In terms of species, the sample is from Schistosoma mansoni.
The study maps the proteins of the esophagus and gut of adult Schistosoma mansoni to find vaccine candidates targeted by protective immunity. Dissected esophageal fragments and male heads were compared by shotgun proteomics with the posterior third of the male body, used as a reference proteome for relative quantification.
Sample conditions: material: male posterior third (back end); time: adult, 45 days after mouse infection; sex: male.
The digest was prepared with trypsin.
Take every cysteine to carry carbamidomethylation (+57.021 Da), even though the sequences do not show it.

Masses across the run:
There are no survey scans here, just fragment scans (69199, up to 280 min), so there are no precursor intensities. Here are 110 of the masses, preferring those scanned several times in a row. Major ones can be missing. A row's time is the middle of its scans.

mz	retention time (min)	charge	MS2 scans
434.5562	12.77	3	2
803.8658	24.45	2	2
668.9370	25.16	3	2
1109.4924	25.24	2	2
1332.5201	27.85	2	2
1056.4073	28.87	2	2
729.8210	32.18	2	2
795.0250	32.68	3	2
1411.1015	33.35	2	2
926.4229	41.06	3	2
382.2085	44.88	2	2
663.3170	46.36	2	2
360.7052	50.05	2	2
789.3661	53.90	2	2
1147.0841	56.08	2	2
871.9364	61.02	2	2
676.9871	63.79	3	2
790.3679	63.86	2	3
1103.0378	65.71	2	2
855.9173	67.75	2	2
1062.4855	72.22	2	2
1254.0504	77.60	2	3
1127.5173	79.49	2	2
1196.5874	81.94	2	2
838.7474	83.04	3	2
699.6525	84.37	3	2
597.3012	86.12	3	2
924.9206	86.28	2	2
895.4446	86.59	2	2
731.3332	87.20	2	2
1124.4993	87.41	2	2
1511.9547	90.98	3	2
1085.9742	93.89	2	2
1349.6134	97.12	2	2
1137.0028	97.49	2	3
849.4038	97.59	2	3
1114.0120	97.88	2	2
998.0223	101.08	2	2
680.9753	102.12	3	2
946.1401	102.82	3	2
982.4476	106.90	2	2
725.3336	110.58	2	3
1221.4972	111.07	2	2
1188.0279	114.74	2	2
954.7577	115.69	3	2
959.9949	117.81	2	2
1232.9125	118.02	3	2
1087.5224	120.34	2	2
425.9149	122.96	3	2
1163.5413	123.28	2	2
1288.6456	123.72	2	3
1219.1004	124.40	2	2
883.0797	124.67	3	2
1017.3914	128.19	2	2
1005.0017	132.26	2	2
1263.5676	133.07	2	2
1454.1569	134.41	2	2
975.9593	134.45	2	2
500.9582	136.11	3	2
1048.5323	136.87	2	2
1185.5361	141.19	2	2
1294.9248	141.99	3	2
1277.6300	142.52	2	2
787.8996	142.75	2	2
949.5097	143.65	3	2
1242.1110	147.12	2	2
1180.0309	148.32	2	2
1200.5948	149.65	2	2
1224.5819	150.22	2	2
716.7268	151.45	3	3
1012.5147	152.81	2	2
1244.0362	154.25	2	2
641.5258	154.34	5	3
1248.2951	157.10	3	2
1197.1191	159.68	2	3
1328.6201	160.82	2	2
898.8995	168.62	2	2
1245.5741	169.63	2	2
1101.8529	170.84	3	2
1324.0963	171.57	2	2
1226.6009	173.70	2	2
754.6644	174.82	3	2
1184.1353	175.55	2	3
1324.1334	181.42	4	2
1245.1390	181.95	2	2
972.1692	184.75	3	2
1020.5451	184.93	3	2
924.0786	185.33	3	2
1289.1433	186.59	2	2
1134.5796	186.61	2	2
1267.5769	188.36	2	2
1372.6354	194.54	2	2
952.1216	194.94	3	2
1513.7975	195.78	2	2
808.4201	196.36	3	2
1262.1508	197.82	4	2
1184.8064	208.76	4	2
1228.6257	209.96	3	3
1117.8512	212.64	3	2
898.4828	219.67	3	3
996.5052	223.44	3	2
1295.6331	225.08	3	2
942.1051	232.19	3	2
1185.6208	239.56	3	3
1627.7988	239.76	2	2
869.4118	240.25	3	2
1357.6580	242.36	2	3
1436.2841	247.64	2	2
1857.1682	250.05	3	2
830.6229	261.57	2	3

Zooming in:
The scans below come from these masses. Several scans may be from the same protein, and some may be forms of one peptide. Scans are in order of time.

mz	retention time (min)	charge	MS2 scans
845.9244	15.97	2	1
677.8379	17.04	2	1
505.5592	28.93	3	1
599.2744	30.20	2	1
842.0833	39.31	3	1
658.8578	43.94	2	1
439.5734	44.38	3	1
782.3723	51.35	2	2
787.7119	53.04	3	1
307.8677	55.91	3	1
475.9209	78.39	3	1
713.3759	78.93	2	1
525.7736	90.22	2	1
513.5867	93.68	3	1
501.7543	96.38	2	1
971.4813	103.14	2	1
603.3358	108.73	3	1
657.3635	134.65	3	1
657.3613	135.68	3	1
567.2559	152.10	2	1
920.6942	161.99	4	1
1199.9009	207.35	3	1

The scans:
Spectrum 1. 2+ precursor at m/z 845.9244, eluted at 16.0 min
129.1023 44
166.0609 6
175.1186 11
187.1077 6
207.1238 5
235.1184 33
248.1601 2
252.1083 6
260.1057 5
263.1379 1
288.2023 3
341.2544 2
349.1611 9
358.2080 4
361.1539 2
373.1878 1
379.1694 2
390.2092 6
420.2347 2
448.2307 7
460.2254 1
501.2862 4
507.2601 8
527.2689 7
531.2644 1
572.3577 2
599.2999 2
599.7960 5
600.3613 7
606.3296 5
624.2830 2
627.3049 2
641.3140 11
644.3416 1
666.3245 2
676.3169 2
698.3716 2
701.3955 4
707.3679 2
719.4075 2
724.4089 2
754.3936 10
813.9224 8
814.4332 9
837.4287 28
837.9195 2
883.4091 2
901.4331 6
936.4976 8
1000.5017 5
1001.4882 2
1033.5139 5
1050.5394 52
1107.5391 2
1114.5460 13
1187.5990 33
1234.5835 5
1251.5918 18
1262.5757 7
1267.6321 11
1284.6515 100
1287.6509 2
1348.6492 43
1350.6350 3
Peaks accounted for: 1284.6515 y11-CH4SO; 1050.5394 b9; 1348.6492 y11; 1187.5990 y10-CH4SO; 837.4287 y7-CH4SO; 1251.5918 y10; 1114.5460 y9; 175.1186 y1; 641.3140 y5; 754.3936 y6; 349.1611 internal-PHN; 936.4976 y8-CH4SO; 813.9224 precursor-CH4SO++; 527.2689 y4; 448.2307 internal-PHNV; 390.2092 y3; 187.1077 a2; 901.4331 y7; 1234.5835 y10-NH3; 1000.5017 y8; 1033.5139 b9-NH3; 666.3245 y11-NH3++; 624.2830 y5-NH3; 361.1539 internal-NVM[Oxidation]; 883.4091 y7-H2O; 460.2254 b8-H2O++; 373.1878 y3-NH3
Best match: DVKPHNVM[Oxidation]INHSQR
Chance of being right: 99%

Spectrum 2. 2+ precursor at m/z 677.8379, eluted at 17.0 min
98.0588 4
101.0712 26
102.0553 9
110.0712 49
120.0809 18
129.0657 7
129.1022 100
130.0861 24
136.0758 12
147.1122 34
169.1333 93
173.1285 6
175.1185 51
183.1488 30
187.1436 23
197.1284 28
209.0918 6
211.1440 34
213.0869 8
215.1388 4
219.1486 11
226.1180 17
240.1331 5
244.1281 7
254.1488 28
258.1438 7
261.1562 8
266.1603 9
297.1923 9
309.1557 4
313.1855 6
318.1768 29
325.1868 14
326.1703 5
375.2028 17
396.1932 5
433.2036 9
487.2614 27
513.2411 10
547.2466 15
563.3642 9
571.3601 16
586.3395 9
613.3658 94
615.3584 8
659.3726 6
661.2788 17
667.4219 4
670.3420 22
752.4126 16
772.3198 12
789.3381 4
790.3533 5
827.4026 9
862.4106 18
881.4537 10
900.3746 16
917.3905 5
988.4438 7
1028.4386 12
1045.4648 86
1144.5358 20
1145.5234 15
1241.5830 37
Peaks accounted for: 129.1022 y1-H2O; 1045.4648 y10; 1241.5830 y12; 147.1122 y1; 211.1440 b2; 183.1488 a2; 318.1768 y3; 254.1488 internal-PVG; 101.0712 imm(Q); 130.0861 y1-NH3; 1144.5358 y11; 900.3746 y8-NH3; 547.2466 y5; 325.1868 internal-PVGA; 772.3198 y7-NH3; 1028.4386 y10-NH3; 433.2036 y4; 261.1562 y2; 988.4438 y9; 244.1281 y2-NH3; 789.3381 y7
Best match: IPVGAQQNNDGNK
Chance of being right: 99%

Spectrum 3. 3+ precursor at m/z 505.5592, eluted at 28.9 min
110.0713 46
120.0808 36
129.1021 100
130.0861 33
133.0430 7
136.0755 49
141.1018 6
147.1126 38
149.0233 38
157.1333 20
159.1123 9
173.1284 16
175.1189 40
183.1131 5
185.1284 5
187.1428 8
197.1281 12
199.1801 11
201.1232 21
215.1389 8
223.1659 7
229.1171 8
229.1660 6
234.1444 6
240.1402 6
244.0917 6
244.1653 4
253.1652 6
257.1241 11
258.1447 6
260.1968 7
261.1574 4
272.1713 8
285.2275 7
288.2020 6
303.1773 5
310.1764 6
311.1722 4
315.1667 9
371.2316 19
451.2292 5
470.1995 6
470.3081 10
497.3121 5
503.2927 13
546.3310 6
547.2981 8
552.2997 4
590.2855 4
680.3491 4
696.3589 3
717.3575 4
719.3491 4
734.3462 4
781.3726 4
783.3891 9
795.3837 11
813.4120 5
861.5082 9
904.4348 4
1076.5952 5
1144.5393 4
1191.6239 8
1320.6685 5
Peaks accounted for: 110.0713 imm(H); 175.1189 y1; 157.1333 a2; 783.3891 y7-CH4SO; 315.1667 y5++; 133.0430 imm(C(cam)); 185.1284 b2; 696.3589 y6-CH4SO
Best match: ALDACHSMGIM[Oxidation]HR
Chance of being right: 50%
Other contenders: ALDACHSM[Oxidation]GIMHR [35%]; another sequence or form [15%]
Too few site-determining ions to place the modification firmly.

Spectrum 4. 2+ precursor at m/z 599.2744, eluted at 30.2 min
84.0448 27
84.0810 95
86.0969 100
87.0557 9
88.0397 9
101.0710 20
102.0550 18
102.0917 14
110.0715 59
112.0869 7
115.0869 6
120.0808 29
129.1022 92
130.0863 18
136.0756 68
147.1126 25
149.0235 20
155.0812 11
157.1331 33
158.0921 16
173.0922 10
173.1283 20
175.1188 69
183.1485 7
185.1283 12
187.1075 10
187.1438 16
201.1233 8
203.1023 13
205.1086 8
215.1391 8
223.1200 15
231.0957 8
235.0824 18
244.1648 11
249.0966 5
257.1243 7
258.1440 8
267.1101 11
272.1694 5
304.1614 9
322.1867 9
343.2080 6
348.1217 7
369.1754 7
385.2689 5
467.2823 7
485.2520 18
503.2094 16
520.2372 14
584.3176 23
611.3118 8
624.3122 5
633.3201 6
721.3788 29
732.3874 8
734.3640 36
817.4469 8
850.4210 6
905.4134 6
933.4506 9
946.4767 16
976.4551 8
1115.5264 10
Peaks accounted for: 175.1188 y1; 136.0756 imm(Y); 110.0715 imm(H); 721.3788 y5; 120.0808 imm(F); 84.0448 imm(E-H2O); 584.3176 y4; 485.2520 y3; 102.0550 a1; 158.0921 y1-NH3; 503.2094 b8-H2O++; 173.0922 a2; 322.1867 y2; 933.4506 y7-CH4SO; 348.1217 b3; 112.0869 imm(R-NH3); 850.4210 y6
Best match: EAM[Oxidation]EHVYFR
Chance of being right: 90%

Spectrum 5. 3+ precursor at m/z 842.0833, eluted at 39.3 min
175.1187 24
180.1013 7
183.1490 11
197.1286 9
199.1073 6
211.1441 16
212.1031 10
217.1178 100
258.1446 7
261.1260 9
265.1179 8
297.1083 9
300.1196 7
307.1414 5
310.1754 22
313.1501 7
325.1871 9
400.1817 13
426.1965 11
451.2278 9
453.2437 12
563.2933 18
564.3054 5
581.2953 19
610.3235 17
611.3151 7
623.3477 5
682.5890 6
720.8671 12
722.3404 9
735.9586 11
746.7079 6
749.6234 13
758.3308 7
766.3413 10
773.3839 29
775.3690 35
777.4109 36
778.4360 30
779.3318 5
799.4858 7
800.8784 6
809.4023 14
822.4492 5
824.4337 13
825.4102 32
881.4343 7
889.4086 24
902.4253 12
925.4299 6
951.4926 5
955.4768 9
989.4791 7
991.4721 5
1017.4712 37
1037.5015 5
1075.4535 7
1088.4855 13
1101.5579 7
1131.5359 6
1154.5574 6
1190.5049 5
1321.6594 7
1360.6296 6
Peaks accounted for: 217.1178 y2; 773.3839 b15-NH3++; 211.1441 b2; 400.1817 internal-PSTN; 453.2437 internal-PVGAQ; 183.1490 a2; 325.1871 internal-PVGA; 313.1501 y3-H2O; 199.1073 y2-H2O; 1154.5574 b23++; 1037.5015 b10
Best match: IPVGAQQNNDGN[Deamidated]KKPGSTTPSTNPT
Chance of being right: 20%
Other contenders: IPVGAQQNNDGNKKPGSTTPSTNPT via the M+1 peak [15%]; IPVGAQQN[Deamidated]NDGNKKPGSTTPSTNPT [5%]; IPVGAQQNNDGNKKPGSTTPSTN[Deamidated]PT [5%]; another sequence or form [55%]

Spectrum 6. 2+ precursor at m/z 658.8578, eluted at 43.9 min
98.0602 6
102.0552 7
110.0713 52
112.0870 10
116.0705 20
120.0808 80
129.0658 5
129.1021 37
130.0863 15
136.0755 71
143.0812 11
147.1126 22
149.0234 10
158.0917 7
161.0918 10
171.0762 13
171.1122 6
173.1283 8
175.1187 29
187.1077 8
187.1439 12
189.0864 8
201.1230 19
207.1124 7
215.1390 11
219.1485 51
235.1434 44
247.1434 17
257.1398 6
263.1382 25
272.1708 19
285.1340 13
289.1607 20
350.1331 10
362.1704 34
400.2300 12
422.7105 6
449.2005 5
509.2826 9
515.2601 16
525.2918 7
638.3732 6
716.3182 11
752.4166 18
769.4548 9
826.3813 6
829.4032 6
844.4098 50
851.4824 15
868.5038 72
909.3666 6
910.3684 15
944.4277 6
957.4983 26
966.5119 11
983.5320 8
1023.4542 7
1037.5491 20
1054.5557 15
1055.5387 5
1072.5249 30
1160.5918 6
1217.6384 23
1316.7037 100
Peaks accounted for: 1316.7037 precursor; 868.5038 y7; 136.0755 imm(Y); 235.1434 a2; 175.1187 y1; 263.1382 b2; 1217.6384 y10; 1037.5491 y9-NH3; 272.1708 y2; 752.4166 y6-NH3; 1054.5557 y9; 851.4824 y7-NH3; 966.5119 y8-NH3; 350.1331 internal-YAD; 112.0870 imm(R-NH3); 983.5320 y8; 525.2918 y4-NH3; 158.0917 y1-NH3; 638.3732 y5-NH3; 449.2005 b4
Best match: VYADVNLNRPR
Chance of being right: 99%
Apparently also in the isolation window: FVDLPARDEEK [z=2] - 147.1126 y1; 247.1434 b2; 362.1704 b3; 844.4098 y7; 957.4983 y8; 1072.5249 y9

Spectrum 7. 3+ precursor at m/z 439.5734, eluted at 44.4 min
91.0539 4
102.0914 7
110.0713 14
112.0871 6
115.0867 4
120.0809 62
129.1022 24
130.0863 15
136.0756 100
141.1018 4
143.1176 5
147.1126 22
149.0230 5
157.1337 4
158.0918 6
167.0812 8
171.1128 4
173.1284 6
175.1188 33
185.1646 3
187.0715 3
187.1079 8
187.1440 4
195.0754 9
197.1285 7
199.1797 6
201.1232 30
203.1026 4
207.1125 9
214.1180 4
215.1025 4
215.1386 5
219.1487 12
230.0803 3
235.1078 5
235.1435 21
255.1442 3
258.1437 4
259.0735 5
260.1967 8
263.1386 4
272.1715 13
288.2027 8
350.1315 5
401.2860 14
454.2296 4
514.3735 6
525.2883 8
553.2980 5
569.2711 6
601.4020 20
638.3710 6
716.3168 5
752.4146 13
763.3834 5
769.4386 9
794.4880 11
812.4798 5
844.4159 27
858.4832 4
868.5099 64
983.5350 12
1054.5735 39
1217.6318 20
The same neutral mass as scan 6, in a different charge state and at about the same time. Shared peaks include scan 6's b2, y1, y2, y7, y8, y9 and y10.
Peaks accounted for: 136.0756 imm(Y); 868.5099 y7; 1054.5735 y9; 175.1188 y1; 235.1435 a2; 1217.6318 y10; 752.4146 y6-NH3; 272.1715 y2; 983.5350 y8; 769.4386 y6; 207.1125 internal-YA-CO; 525.2883 y4-NH3; 187.1079 internal-DV-CO; 638.3710 y5-NH3; 112.0871 imm(R-NH3); 158.0918 y1-NH3; 350.1315 internal-YAD; 235.1078 internal-YA; 214.1180 internal-VN; 215.1025 internal-DV; 263.1386 b2; 255.1442 y2-NH3; 187.0715 internal-AD
Best match: VYADVNLNRPR
Chance of being right: 99%

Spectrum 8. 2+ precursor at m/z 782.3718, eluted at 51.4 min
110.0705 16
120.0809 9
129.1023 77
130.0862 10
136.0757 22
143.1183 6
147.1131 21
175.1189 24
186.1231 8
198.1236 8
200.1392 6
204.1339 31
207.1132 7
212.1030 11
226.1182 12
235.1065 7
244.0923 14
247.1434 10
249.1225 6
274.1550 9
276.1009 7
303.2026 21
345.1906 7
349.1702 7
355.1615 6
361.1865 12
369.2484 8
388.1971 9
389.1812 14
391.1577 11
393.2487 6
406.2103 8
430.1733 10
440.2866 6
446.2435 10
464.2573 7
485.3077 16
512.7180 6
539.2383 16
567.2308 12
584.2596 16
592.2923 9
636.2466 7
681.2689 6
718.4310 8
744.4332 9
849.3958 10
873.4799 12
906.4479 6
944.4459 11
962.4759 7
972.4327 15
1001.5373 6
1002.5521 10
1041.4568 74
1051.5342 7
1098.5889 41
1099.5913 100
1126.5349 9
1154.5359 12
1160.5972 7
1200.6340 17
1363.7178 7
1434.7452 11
Peaks accounted for: 129.1023 y1-H2O; 147.1131 y1; 584.2596 b6-H2O; 130.0862 y1-NH3; 849.3958 y8; 592.2923 y6; 962.4759 y9; 349.1702 y3; 143.1183 a2
Best match: GLTSNEIEQGSVSDK
Chance of being right: 90%
Apparently also in the isolation window: KAYTPQENALATVR [z=2] - 175.1189 y1; 200.1392 b2; 744.4332 y7; 873.4799 y8; 1001.5373 y9; 1098.5889 y10

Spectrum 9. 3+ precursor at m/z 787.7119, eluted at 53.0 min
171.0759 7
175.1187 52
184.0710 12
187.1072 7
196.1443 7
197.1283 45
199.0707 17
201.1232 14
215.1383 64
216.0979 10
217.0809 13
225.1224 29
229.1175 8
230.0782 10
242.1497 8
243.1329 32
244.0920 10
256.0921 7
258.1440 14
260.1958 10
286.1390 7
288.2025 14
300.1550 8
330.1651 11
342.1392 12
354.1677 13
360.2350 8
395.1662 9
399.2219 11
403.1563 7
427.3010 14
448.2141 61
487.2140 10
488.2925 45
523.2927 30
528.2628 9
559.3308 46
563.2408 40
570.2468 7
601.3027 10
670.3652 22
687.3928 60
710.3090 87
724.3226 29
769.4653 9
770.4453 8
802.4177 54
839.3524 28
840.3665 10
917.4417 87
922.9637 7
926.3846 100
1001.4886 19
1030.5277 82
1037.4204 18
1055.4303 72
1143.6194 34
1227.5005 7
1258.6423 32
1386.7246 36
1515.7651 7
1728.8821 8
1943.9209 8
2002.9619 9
Peaks accounted for: 917.4417 y9; 1030.5277 y10; 687.3928 y7; 802.4177 y8; 175.1187 y1; 559.3308 y6; 488.2925 y5; 1386.7246 y13; 1143.6194 y11; 1258.6423 y12; 670.3652 y7-NH3; 1001.4886 y19++; 184.0710 b3-H2O; 342.1392 b5-H2O; 487.2140 internal-NEKD; 216.0979 internal-GGT; 1728.8821 y16; 360.2350 y3; 1515.7651 y14
Best match: GSGGTGTDVNEKDILDDQAGAGKR
Chance of being right: 99%

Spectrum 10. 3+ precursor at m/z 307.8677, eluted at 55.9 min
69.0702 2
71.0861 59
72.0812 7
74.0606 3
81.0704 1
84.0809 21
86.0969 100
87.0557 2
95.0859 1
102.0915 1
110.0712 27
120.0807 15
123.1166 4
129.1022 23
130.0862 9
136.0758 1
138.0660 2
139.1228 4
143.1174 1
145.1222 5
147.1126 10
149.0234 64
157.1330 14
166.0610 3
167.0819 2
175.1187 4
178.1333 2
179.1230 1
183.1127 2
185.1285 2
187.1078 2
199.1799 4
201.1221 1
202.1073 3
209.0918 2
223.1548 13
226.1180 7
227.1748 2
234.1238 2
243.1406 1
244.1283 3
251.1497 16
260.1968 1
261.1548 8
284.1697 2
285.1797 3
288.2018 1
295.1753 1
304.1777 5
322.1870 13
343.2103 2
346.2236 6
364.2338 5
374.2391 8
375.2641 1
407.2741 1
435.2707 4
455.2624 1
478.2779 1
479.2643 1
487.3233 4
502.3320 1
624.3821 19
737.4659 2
Peaks accounted for: 86.0969 imm(L/I); 110.0712 imm(H); 129.1022 y1-H2O; 84.0809 imm(K-NH3); 624.3821 y5; 157.1330 a2; 322.1870 internal-ALH; 147.1126 y1; 130.0862 y1-NH3; 261.1548 y2; 374.2391 y3; 364.2338 internal-LHI; 304.1777 y5-NH3++; 487.3233 y4; 435.2707 b4; 74.0606 y1++; 244.1283 y2-NH3; 737.4659 y6; 87.0557 imm(N); 185.1285 b2; 407.2741 a4; 478.2779 internal-HILN
Best match: LALHILNK
Chance of being right: 99%

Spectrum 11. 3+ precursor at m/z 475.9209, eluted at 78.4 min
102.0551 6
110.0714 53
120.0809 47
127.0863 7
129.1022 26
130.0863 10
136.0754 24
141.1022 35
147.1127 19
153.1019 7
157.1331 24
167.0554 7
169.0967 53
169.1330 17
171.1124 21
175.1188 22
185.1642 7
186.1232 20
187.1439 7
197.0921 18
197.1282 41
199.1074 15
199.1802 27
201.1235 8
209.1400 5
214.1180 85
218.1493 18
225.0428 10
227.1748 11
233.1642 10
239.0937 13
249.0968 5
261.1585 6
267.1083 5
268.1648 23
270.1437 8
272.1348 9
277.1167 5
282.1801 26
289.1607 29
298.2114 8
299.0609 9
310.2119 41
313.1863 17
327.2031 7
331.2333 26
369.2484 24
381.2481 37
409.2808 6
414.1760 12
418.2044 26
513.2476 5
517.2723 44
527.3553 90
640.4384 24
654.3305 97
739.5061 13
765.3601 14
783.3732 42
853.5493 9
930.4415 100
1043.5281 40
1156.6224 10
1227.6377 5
Peaks accounted for: 930.4415 y7; 654.3305 y5; 110.0714 imm(H); 120.0809 imm(F); 517.2723 y4; 783.3732 y6; 1043.5281 y8; 289.1607 y2; 282.1801 internal-PAL; 418.2044 y3; 175.1188 y1; 171.1124 a2; 199.1074 b2; 765.3601 y6-H2O; 414.1760 internal-FEH; 272.1348 y2-NH3; 270.1437 b3; 298.2114 internal-ALI; 102.0551 imm(E); 1227.6377 y10; 513.2476 internal-FEHV
Best match: TPALIFEHVENR
Chance of being right: 99%

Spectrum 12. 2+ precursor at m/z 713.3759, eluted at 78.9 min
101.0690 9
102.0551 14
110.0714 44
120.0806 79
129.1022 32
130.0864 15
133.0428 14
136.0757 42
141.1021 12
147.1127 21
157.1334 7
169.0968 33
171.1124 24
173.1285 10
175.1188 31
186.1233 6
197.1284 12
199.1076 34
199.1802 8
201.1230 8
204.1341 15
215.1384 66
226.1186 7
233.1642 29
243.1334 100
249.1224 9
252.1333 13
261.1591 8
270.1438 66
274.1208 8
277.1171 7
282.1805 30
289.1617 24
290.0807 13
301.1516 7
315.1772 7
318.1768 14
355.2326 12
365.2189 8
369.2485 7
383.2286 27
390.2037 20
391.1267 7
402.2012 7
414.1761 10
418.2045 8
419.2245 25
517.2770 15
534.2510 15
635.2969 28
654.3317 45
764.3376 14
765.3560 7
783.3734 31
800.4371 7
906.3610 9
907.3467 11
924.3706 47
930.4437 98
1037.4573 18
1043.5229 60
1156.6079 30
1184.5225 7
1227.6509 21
Same neutral mass as scan 11, in a different charge state. Shared peaks include scan 11's y2, y3, y4, y5, y6, y7, y8 and y10.
Peaks accounted for: 930.4437 y7; 120.0806 imm(F); 270.1438 b3; 1043.5229 y8; 654.3317 y5; 110.0714 imm(H); 199.1076 b2; 169.0968 internal-PA; 175.1188 y1; 783.3734 y6; 282.1805 internal-PAL; 1156.6079 y9; 233.1642 internal-IF-CO; 383.2286 b4; 289.1617 y2; 171.1124 a2; 1227.6509 y10; 517.2770 y4; 102.0551 imm(E); 252.1333 b3-H2O; 355.2326 a4; 141.1021 internal-PA-CO; 414.1761 internal-FEH; 249.1224 internal-FE-CO; 418.2045 y3; 261.1591 internal-IF; 365.2189 b4-H2O; 765.3560 y6-H2O; 277.1171 internal-FE
Best match: TPALIFEHVENR
Chance of being right: 99%
Apparently also in the isolation window: LEFLCETDTNGK [z=2] - 147.1127 y1; 204.1341 y2; 243.1334 b2; 318.1768 y3; 390.2037 b3; 419.2245 y4; 534.2510 y5; 635.2969 y6; 764.3376 y7; 924.3706 y8; 1037.4573 y9; 1184.5225 y10

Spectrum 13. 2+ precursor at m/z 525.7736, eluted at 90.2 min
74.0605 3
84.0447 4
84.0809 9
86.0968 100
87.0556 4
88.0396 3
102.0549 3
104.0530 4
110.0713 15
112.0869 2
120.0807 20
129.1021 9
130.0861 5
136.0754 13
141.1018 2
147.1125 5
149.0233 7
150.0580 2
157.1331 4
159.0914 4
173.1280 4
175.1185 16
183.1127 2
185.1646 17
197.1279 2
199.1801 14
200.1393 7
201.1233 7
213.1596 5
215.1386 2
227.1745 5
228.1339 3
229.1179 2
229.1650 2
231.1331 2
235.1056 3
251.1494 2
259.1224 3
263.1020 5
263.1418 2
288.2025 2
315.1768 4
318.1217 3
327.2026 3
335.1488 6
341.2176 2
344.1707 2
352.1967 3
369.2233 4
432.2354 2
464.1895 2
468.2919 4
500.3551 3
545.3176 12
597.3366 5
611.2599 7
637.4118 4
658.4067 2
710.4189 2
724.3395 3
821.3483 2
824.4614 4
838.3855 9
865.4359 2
Peaks accounted for: 86.0968 imm(L/I); 120.0807 imm(F); 185.1646 a2; 175.1185 y1; 838.3855 y6; 611.2599 y4; 200.1393 internal-NL-CO; 335.1488 y2; 213.1596 b2; 84.0447 imm(E-H2O); 87.0556 imm(N); 228.1339 internal-NL; 724.3395 y5; 327.2026 b3; 102.0549 imm(E); 318.1217 y2-NH3; 464.1895 y3; 112.0869 imm(R-NH3)
Best match: LVNLFECR
Chance of being right: 99%

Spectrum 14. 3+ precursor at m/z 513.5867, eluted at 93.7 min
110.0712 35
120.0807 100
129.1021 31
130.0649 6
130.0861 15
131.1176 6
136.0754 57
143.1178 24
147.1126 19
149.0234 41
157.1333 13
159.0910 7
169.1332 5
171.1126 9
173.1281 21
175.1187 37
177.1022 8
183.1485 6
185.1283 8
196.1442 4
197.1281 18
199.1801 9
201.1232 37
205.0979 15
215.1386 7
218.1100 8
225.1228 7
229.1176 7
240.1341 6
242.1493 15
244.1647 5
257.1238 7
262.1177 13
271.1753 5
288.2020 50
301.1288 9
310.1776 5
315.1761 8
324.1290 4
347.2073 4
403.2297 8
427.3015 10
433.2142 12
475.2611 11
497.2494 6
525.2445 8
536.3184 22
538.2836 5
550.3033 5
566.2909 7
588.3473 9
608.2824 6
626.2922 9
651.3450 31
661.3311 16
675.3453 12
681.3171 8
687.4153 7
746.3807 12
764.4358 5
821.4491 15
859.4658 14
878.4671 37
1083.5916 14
Peaks accounted for: 136.0754 imm(Y); 288.2020 y2; 175.1187 y1; 110.0712 imm(H); 525.2445 b4-H2O; 681.3171 y5; 403.2297 y3; 215.1386 a2; 225.1228 b2-H2O; 566.2909 y4; 271.1753 y2-NH3
Best match: ELYHTLTDYDIR
Chance of being right: 90%

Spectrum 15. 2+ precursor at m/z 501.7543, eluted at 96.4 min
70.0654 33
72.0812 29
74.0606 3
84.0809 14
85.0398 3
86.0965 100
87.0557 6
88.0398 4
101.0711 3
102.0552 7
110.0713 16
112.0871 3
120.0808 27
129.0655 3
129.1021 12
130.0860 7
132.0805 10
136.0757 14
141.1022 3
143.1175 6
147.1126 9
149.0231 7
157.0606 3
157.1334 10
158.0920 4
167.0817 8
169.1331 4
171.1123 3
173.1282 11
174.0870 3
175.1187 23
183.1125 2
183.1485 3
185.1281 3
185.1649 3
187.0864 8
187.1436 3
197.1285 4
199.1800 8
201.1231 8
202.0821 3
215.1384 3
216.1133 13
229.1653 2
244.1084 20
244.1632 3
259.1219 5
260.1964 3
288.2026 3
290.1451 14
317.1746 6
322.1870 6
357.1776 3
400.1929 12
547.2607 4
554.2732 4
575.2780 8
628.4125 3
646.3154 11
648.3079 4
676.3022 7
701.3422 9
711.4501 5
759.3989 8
Peaks accounted for: 86.0965 imm(L/I); 175.1187 y1; 244.1084 b2; 290.1451 y2; 216.1133 a2; 646.3154 y6; 575.2780 y5; 759.3989 y7; 88.0398 imm(D); 158.0920 y1-NH3; 112.0871 imm(R-NH3); 357.1776 internal-AGLD
Best match: GWLAGLDDR
Chance of being right: 99%

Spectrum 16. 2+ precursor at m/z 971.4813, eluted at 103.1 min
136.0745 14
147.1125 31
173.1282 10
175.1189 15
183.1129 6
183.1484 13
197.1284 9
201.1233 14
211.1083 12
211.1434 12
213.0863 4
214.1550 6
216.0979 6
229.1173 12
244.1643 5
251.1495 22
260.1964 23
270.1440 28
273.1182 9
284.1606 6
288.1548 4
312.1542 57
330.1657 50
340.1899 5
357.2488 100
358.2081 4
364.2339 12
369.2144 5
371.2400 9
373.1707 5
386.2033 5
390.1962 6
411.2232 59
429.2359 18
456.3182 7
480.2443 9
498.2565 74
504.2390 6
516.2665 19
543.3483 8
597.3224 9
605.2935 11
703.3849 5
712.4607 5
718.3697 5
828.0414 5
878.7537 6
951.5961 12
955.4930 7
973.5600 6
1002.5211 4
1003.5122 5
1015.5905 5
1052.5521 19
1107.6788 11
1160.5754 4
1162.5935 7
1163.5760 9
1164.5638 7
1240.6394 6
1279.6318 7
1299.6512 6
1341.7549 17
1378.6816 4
Peaks accounted for: 147.1125 y1; 136.0745 imm(Y); 605.2935 y5; 504.2390 y4; 390.1962 y3; 718.3697 y6; 373.1707 y3-NH3; 1002.5211 y9
Best match: GKYSEVFEGLNITNNEK
Chance of being right: 90%

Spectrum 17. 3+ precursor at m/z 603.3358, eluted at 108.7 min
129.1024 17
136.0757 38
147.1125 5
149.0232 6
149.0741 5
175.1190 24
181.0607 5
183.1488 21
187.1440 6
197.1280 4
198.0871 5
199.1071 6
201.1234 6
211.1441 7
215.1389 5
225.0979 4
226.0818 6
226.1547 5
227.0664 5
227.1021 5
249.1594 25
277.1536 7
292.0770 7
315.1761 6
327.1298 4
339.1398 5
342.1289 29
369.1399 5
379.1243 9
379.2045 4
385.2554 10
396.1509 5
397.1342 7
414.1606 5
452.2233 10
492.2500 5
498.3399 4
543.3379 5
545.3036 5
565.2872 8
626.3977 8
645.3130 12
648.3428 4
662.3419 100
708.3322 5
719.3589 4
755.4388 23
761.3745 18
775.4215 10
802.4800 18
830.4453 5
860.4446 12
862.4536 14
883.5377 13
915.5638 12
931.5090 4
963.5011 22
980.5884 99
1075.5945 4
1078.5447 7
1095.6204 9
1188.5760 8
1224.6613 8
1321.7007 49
Peaks accounted for: 980.5884 y8; 1321.7007 y11; 136.0757 imm(Y); 342.1289 internal-PED; 249.1594 a2; 175.1190 y1; 755.4388 y6; 883.5377 y7; 385.2554 y3; 1095.6204 y9; 626.3977 y5; 1224.6613 y10; 277.1536 b2; 498.3399 y4
Best match: IYPLPEDPKEQLPIR
Chance of being right: 99%
Apparently also in the isolation window: QDTSIPWGFR [z=2] - 565.2872 y4; 662.3419 y5; 775.4215 y6; 862.4536 y7; 963.5011 y8

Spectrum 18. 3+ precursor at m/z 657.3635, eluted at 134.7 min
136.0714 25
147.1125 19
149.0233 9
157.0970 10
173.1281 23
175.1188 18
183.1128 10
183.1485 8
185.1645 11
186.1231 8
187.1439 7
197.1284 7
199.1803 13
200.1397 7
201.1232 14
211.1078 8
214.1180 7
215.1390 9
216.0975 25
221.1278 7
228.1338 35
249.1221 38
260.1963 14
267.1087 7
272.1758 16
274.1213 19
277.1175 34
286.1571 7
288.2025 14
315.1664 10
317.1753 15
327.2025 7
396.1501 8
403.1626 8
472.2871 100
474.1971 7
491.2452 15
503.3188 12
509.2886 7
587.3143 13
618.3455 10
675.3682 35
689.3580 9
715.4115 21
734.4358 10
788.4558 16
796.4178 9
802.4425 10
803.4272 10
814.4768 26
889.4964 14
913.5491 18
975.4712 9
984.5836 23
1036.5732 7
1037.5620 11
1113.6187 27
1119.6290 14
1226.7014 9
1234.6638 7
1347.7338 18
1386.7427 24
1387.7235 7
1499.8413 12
Peaks accounted for: 472.2871 y4; 228.1338 y4-NH3++; 1113.6187 y10; 814.4768 y7; 1386.7427 y12; 984.5836 y9; 715.4115 y6; 175.1188 y1; 913.5491 y8; 587.3143 y5; 157.0970 b2; 315.1664 internal-VTN; 1226.7014 y11; 403.1626 internal-CLE; 327.2025 internal-NVI
Best match: GVTNVICLEAVVKDPISR
Chance of being right: 99%

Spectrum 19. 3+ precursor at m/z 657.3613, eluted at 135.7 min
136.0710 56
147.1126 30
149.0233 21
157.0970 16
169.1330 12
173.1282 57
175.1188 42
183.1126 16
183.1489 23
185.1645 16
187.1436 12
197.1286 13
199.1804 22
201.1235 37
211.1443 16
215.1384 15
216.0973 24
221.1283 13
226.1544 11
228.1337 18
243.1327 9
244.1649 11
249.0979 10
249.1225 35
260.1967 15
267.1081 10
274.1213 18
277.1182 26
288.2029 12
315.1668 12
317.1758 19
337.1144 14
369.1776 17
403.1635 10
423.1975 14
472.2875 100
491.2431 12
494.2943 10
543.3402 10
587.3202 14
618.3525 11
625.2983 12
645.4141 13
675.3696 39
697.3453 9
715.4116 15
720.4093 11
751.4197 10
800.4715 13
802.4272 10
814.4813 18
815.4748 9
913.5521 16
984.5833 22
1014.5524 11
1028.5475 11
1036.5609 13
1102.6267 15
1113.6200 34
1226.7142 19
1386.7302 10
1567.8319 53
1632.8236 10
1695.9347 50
Same precursor as scan 18. The peaks in common include scan 18's y5, y6, y7, y8, y9, y10, y11 and y12.
Peaks accounted for: 472.2875 y4; 1695.9347 y15-NH3; 175.1188 y1; 1113.6200 y10; 984.5833 y9; 1226.7142 y11; 814.4813 y7; 228.1337 y4-NH3++; 913.5521 y8; 157.0970 b2; 715.4116 y6; 587.3202 y5; 315.1668 internal-VTN; 1386.7302 y12; 403.1635 internal-CLE
Best match: GVTNVICLEAVVKDPISR
Chance of being right: 99%

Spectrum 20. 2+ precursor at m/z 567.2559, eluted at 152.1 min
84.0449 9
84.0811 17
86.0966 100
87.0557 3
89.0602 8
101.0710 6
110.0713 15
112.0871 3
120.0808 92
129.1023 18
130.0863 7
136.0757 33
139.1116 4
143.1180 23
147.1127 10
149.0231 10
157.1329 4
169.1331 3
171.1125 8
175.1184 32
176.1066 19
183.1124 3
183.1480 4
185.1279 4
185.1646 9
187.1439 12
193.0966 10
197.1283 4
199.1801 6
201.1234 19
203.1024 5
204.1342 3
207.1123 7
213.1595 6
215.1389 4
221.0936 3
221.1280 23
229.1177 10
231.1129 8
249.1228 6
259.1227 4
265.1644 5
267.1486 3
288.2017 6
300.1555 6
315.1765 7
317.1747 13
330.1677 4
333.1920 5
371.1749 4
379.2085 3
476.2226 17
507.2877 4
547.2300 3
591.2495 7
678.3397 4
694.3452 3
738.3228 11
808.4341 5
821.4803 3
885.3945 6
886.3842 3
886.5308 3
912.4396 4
Peaks accounted for: 120.0808 imm(F); 175.1184 y1; 221.1280 a2; 476.2226 y3; 738.3228 y5; 231.1129 b2-H2O; 591.2495 y4; 885.3945 y6; 249.1228 b2; 112.0871 imm(R-NH3)
Best match: FTFFDWDR
Chance of being right: 99%

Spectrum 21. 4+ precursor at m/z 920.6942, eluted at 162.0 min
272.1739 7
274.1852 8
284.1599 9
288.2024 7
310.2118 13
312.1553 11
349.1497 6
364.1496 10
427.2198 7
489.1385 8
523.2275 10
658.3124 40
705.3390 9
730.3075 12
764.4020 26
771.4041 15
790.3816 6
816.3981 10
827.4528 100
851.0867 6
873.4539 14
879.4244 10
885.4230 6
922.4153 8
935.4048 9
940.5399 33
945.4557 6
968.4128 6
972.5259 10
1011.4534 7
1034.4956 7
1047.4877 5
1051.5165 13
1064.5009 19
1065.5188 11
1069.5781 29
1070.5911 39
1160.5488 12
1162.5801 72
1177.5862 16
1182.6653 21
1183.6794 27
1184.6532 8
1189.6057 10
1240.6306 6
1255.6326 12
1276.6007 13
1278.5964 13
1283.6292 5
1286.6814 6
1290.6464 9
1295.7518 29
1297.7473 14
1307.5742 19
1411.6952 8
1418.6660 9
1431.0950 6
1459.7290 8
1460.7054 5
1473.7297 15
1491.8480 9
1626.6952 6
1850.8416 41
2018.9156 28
Peaks accounted for: 1850.8416 y16; 2018.9156 y18; 1276.6007 y11; 427.2198 b4; 945.4557 y8; 1047.4877 y28+++
Best match: LPSEILLAVCDSYSLPAPQYGETTESKPNPSCR
Chance of being right: 60%
Other contenders: another sequence or form [40%]
Apparently also in the isolation window: FNSPVLLEIPHFASLR [z=2] - 288.2024 y2; 349.1497 b3; 827.4528 y7; 940.5399 y8; 1069.5781 y9; 1182.6653 y10; 1295.7518 y11

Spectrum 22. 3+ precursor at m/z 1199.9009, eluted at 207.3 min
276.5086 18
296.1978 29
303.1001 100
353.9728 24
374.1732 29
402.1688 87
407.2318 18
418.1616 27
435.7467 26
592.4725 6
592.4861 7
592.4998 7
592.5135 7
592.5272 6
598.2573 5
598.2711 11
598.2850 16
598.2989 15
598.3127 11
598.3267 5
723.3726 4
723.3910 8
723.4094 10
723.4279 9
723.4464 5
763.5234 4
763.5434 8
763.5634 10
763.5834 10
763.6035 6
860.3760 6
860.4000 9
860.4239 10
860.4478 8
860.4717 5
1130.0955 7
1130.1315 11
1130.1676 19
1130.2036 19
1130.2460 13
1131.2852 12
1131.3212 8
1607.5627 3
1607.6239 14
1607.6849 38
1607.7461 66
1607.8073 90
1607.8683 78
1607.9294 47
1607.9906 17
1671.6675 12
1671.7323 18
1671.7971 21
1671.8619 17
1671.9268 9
Peaks accounted for: no ion series assigned
Best match: no reliable match

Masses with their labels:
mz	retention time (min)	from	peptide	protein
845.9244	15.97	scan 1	DVKPHNVM[Oxidation]INHSQR	non-specific serine/threonine protein kinase (G4VR11)
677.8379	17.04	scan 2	IPVGAQQNNDGNK	non-specific serine/threonine protein kinase (G4VR11)
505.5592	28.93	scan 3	ALDACHSMGIM[Oxidation]HR (site uncertain)	non-specific serine/threonine protein kinase (G4VR11)
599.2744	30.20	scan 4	EAM[Oxidation]EHVYFR	non-specific serine/threonine protein kinase (G4VR11)
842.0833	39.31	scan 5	IPVGAQQNNDGN[Deamidated]KKPGSTTPSTNPT (only a guess)	non-specific serine/threonine protein kinase (G4VR11), if the peptide is right
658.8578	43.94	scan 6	VYADVNLNRPR	non-specific serine/threonine protein kinase (G4VR11)
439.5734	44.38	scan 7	VYADVNLNRPR	non-specific serine/threonine protein kinase (G4VR11)
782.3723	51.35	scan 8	GLTSNEIEQGSVSDK	Fer-1-related (A0A5K4EP01)
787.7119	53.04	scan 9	GSGGTGTDVNEKDILDDQAGAGKR	Fer-1-related (A0A5K4EP01)
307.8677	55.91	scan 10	LALHILNK	Fer-1-related (A0A5K4EP01)
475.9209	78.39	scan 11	TPALIFEHVENR	non-specific serine/threonine protein kinase (G4VR11)
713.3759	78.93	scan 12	TPALIFEHVENR	non-specific serine/threonine protein kinase (G4VR11)
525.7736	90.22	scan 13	LVNLFECR	Fer-1-related (A0A5K4EP01)
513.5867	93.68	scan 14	ELYHTLTDYDIR	non-specific serine/threonine protein kinase (G4VR11)
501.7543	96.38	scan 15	GWLAGLDDR	Fer-1-related (A0A5K4EP01)
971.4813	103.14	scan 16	GKYSEVFEGLNITNNEK	non-specific serine/threonine protein kinase (G4VR11)
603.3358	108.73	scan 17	IYPLPEDPKEQLPIR	Fer-1-related (A0A5K4EP01)
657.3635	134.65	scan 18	GVTNVICLEAVVKDPISR	non-specific serine/threonine protein kinase (G4VR11)
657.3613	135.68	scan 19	GVTNVICLEAVVKDPISR	non-specific serine/threonine protein kinase (G4VR11)
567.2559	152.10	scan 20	FTFFDWDR	Fer-1-related (A0A5K4EP01)
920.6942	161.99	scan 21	LPSEILLAVCDSYSLPAPQYGETTESKPNPSCR (uncertain)	Fer-1-related (A0A5K4EP01), if the peptide is right
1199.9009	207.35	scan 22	unassigned	-

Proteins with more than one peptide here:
- Scans 1, 2, 3, 4, 6, 7, 11, 12, 14, 16, 18 and 19: 9 peptides of non-specific serine/threonine protein kinase (G4VR11). These scans cover residues 9-19, 46-62, 88-117, 121-132, 141-167, 315-323 and 333-345 of its 357 residues. Scan 5 may belong here too.
- Scans 8, 9, 10, 13, 15, 17 and 20: 7 peptides of Fer-1-related (A0A5K4EP01). These scans cover residues 133-147, 160-183, 445-452, 1549-1563, 1756-1763, 1848-1856 and 1961-1968 of its 2083 residues. Scan 21 may belong here too.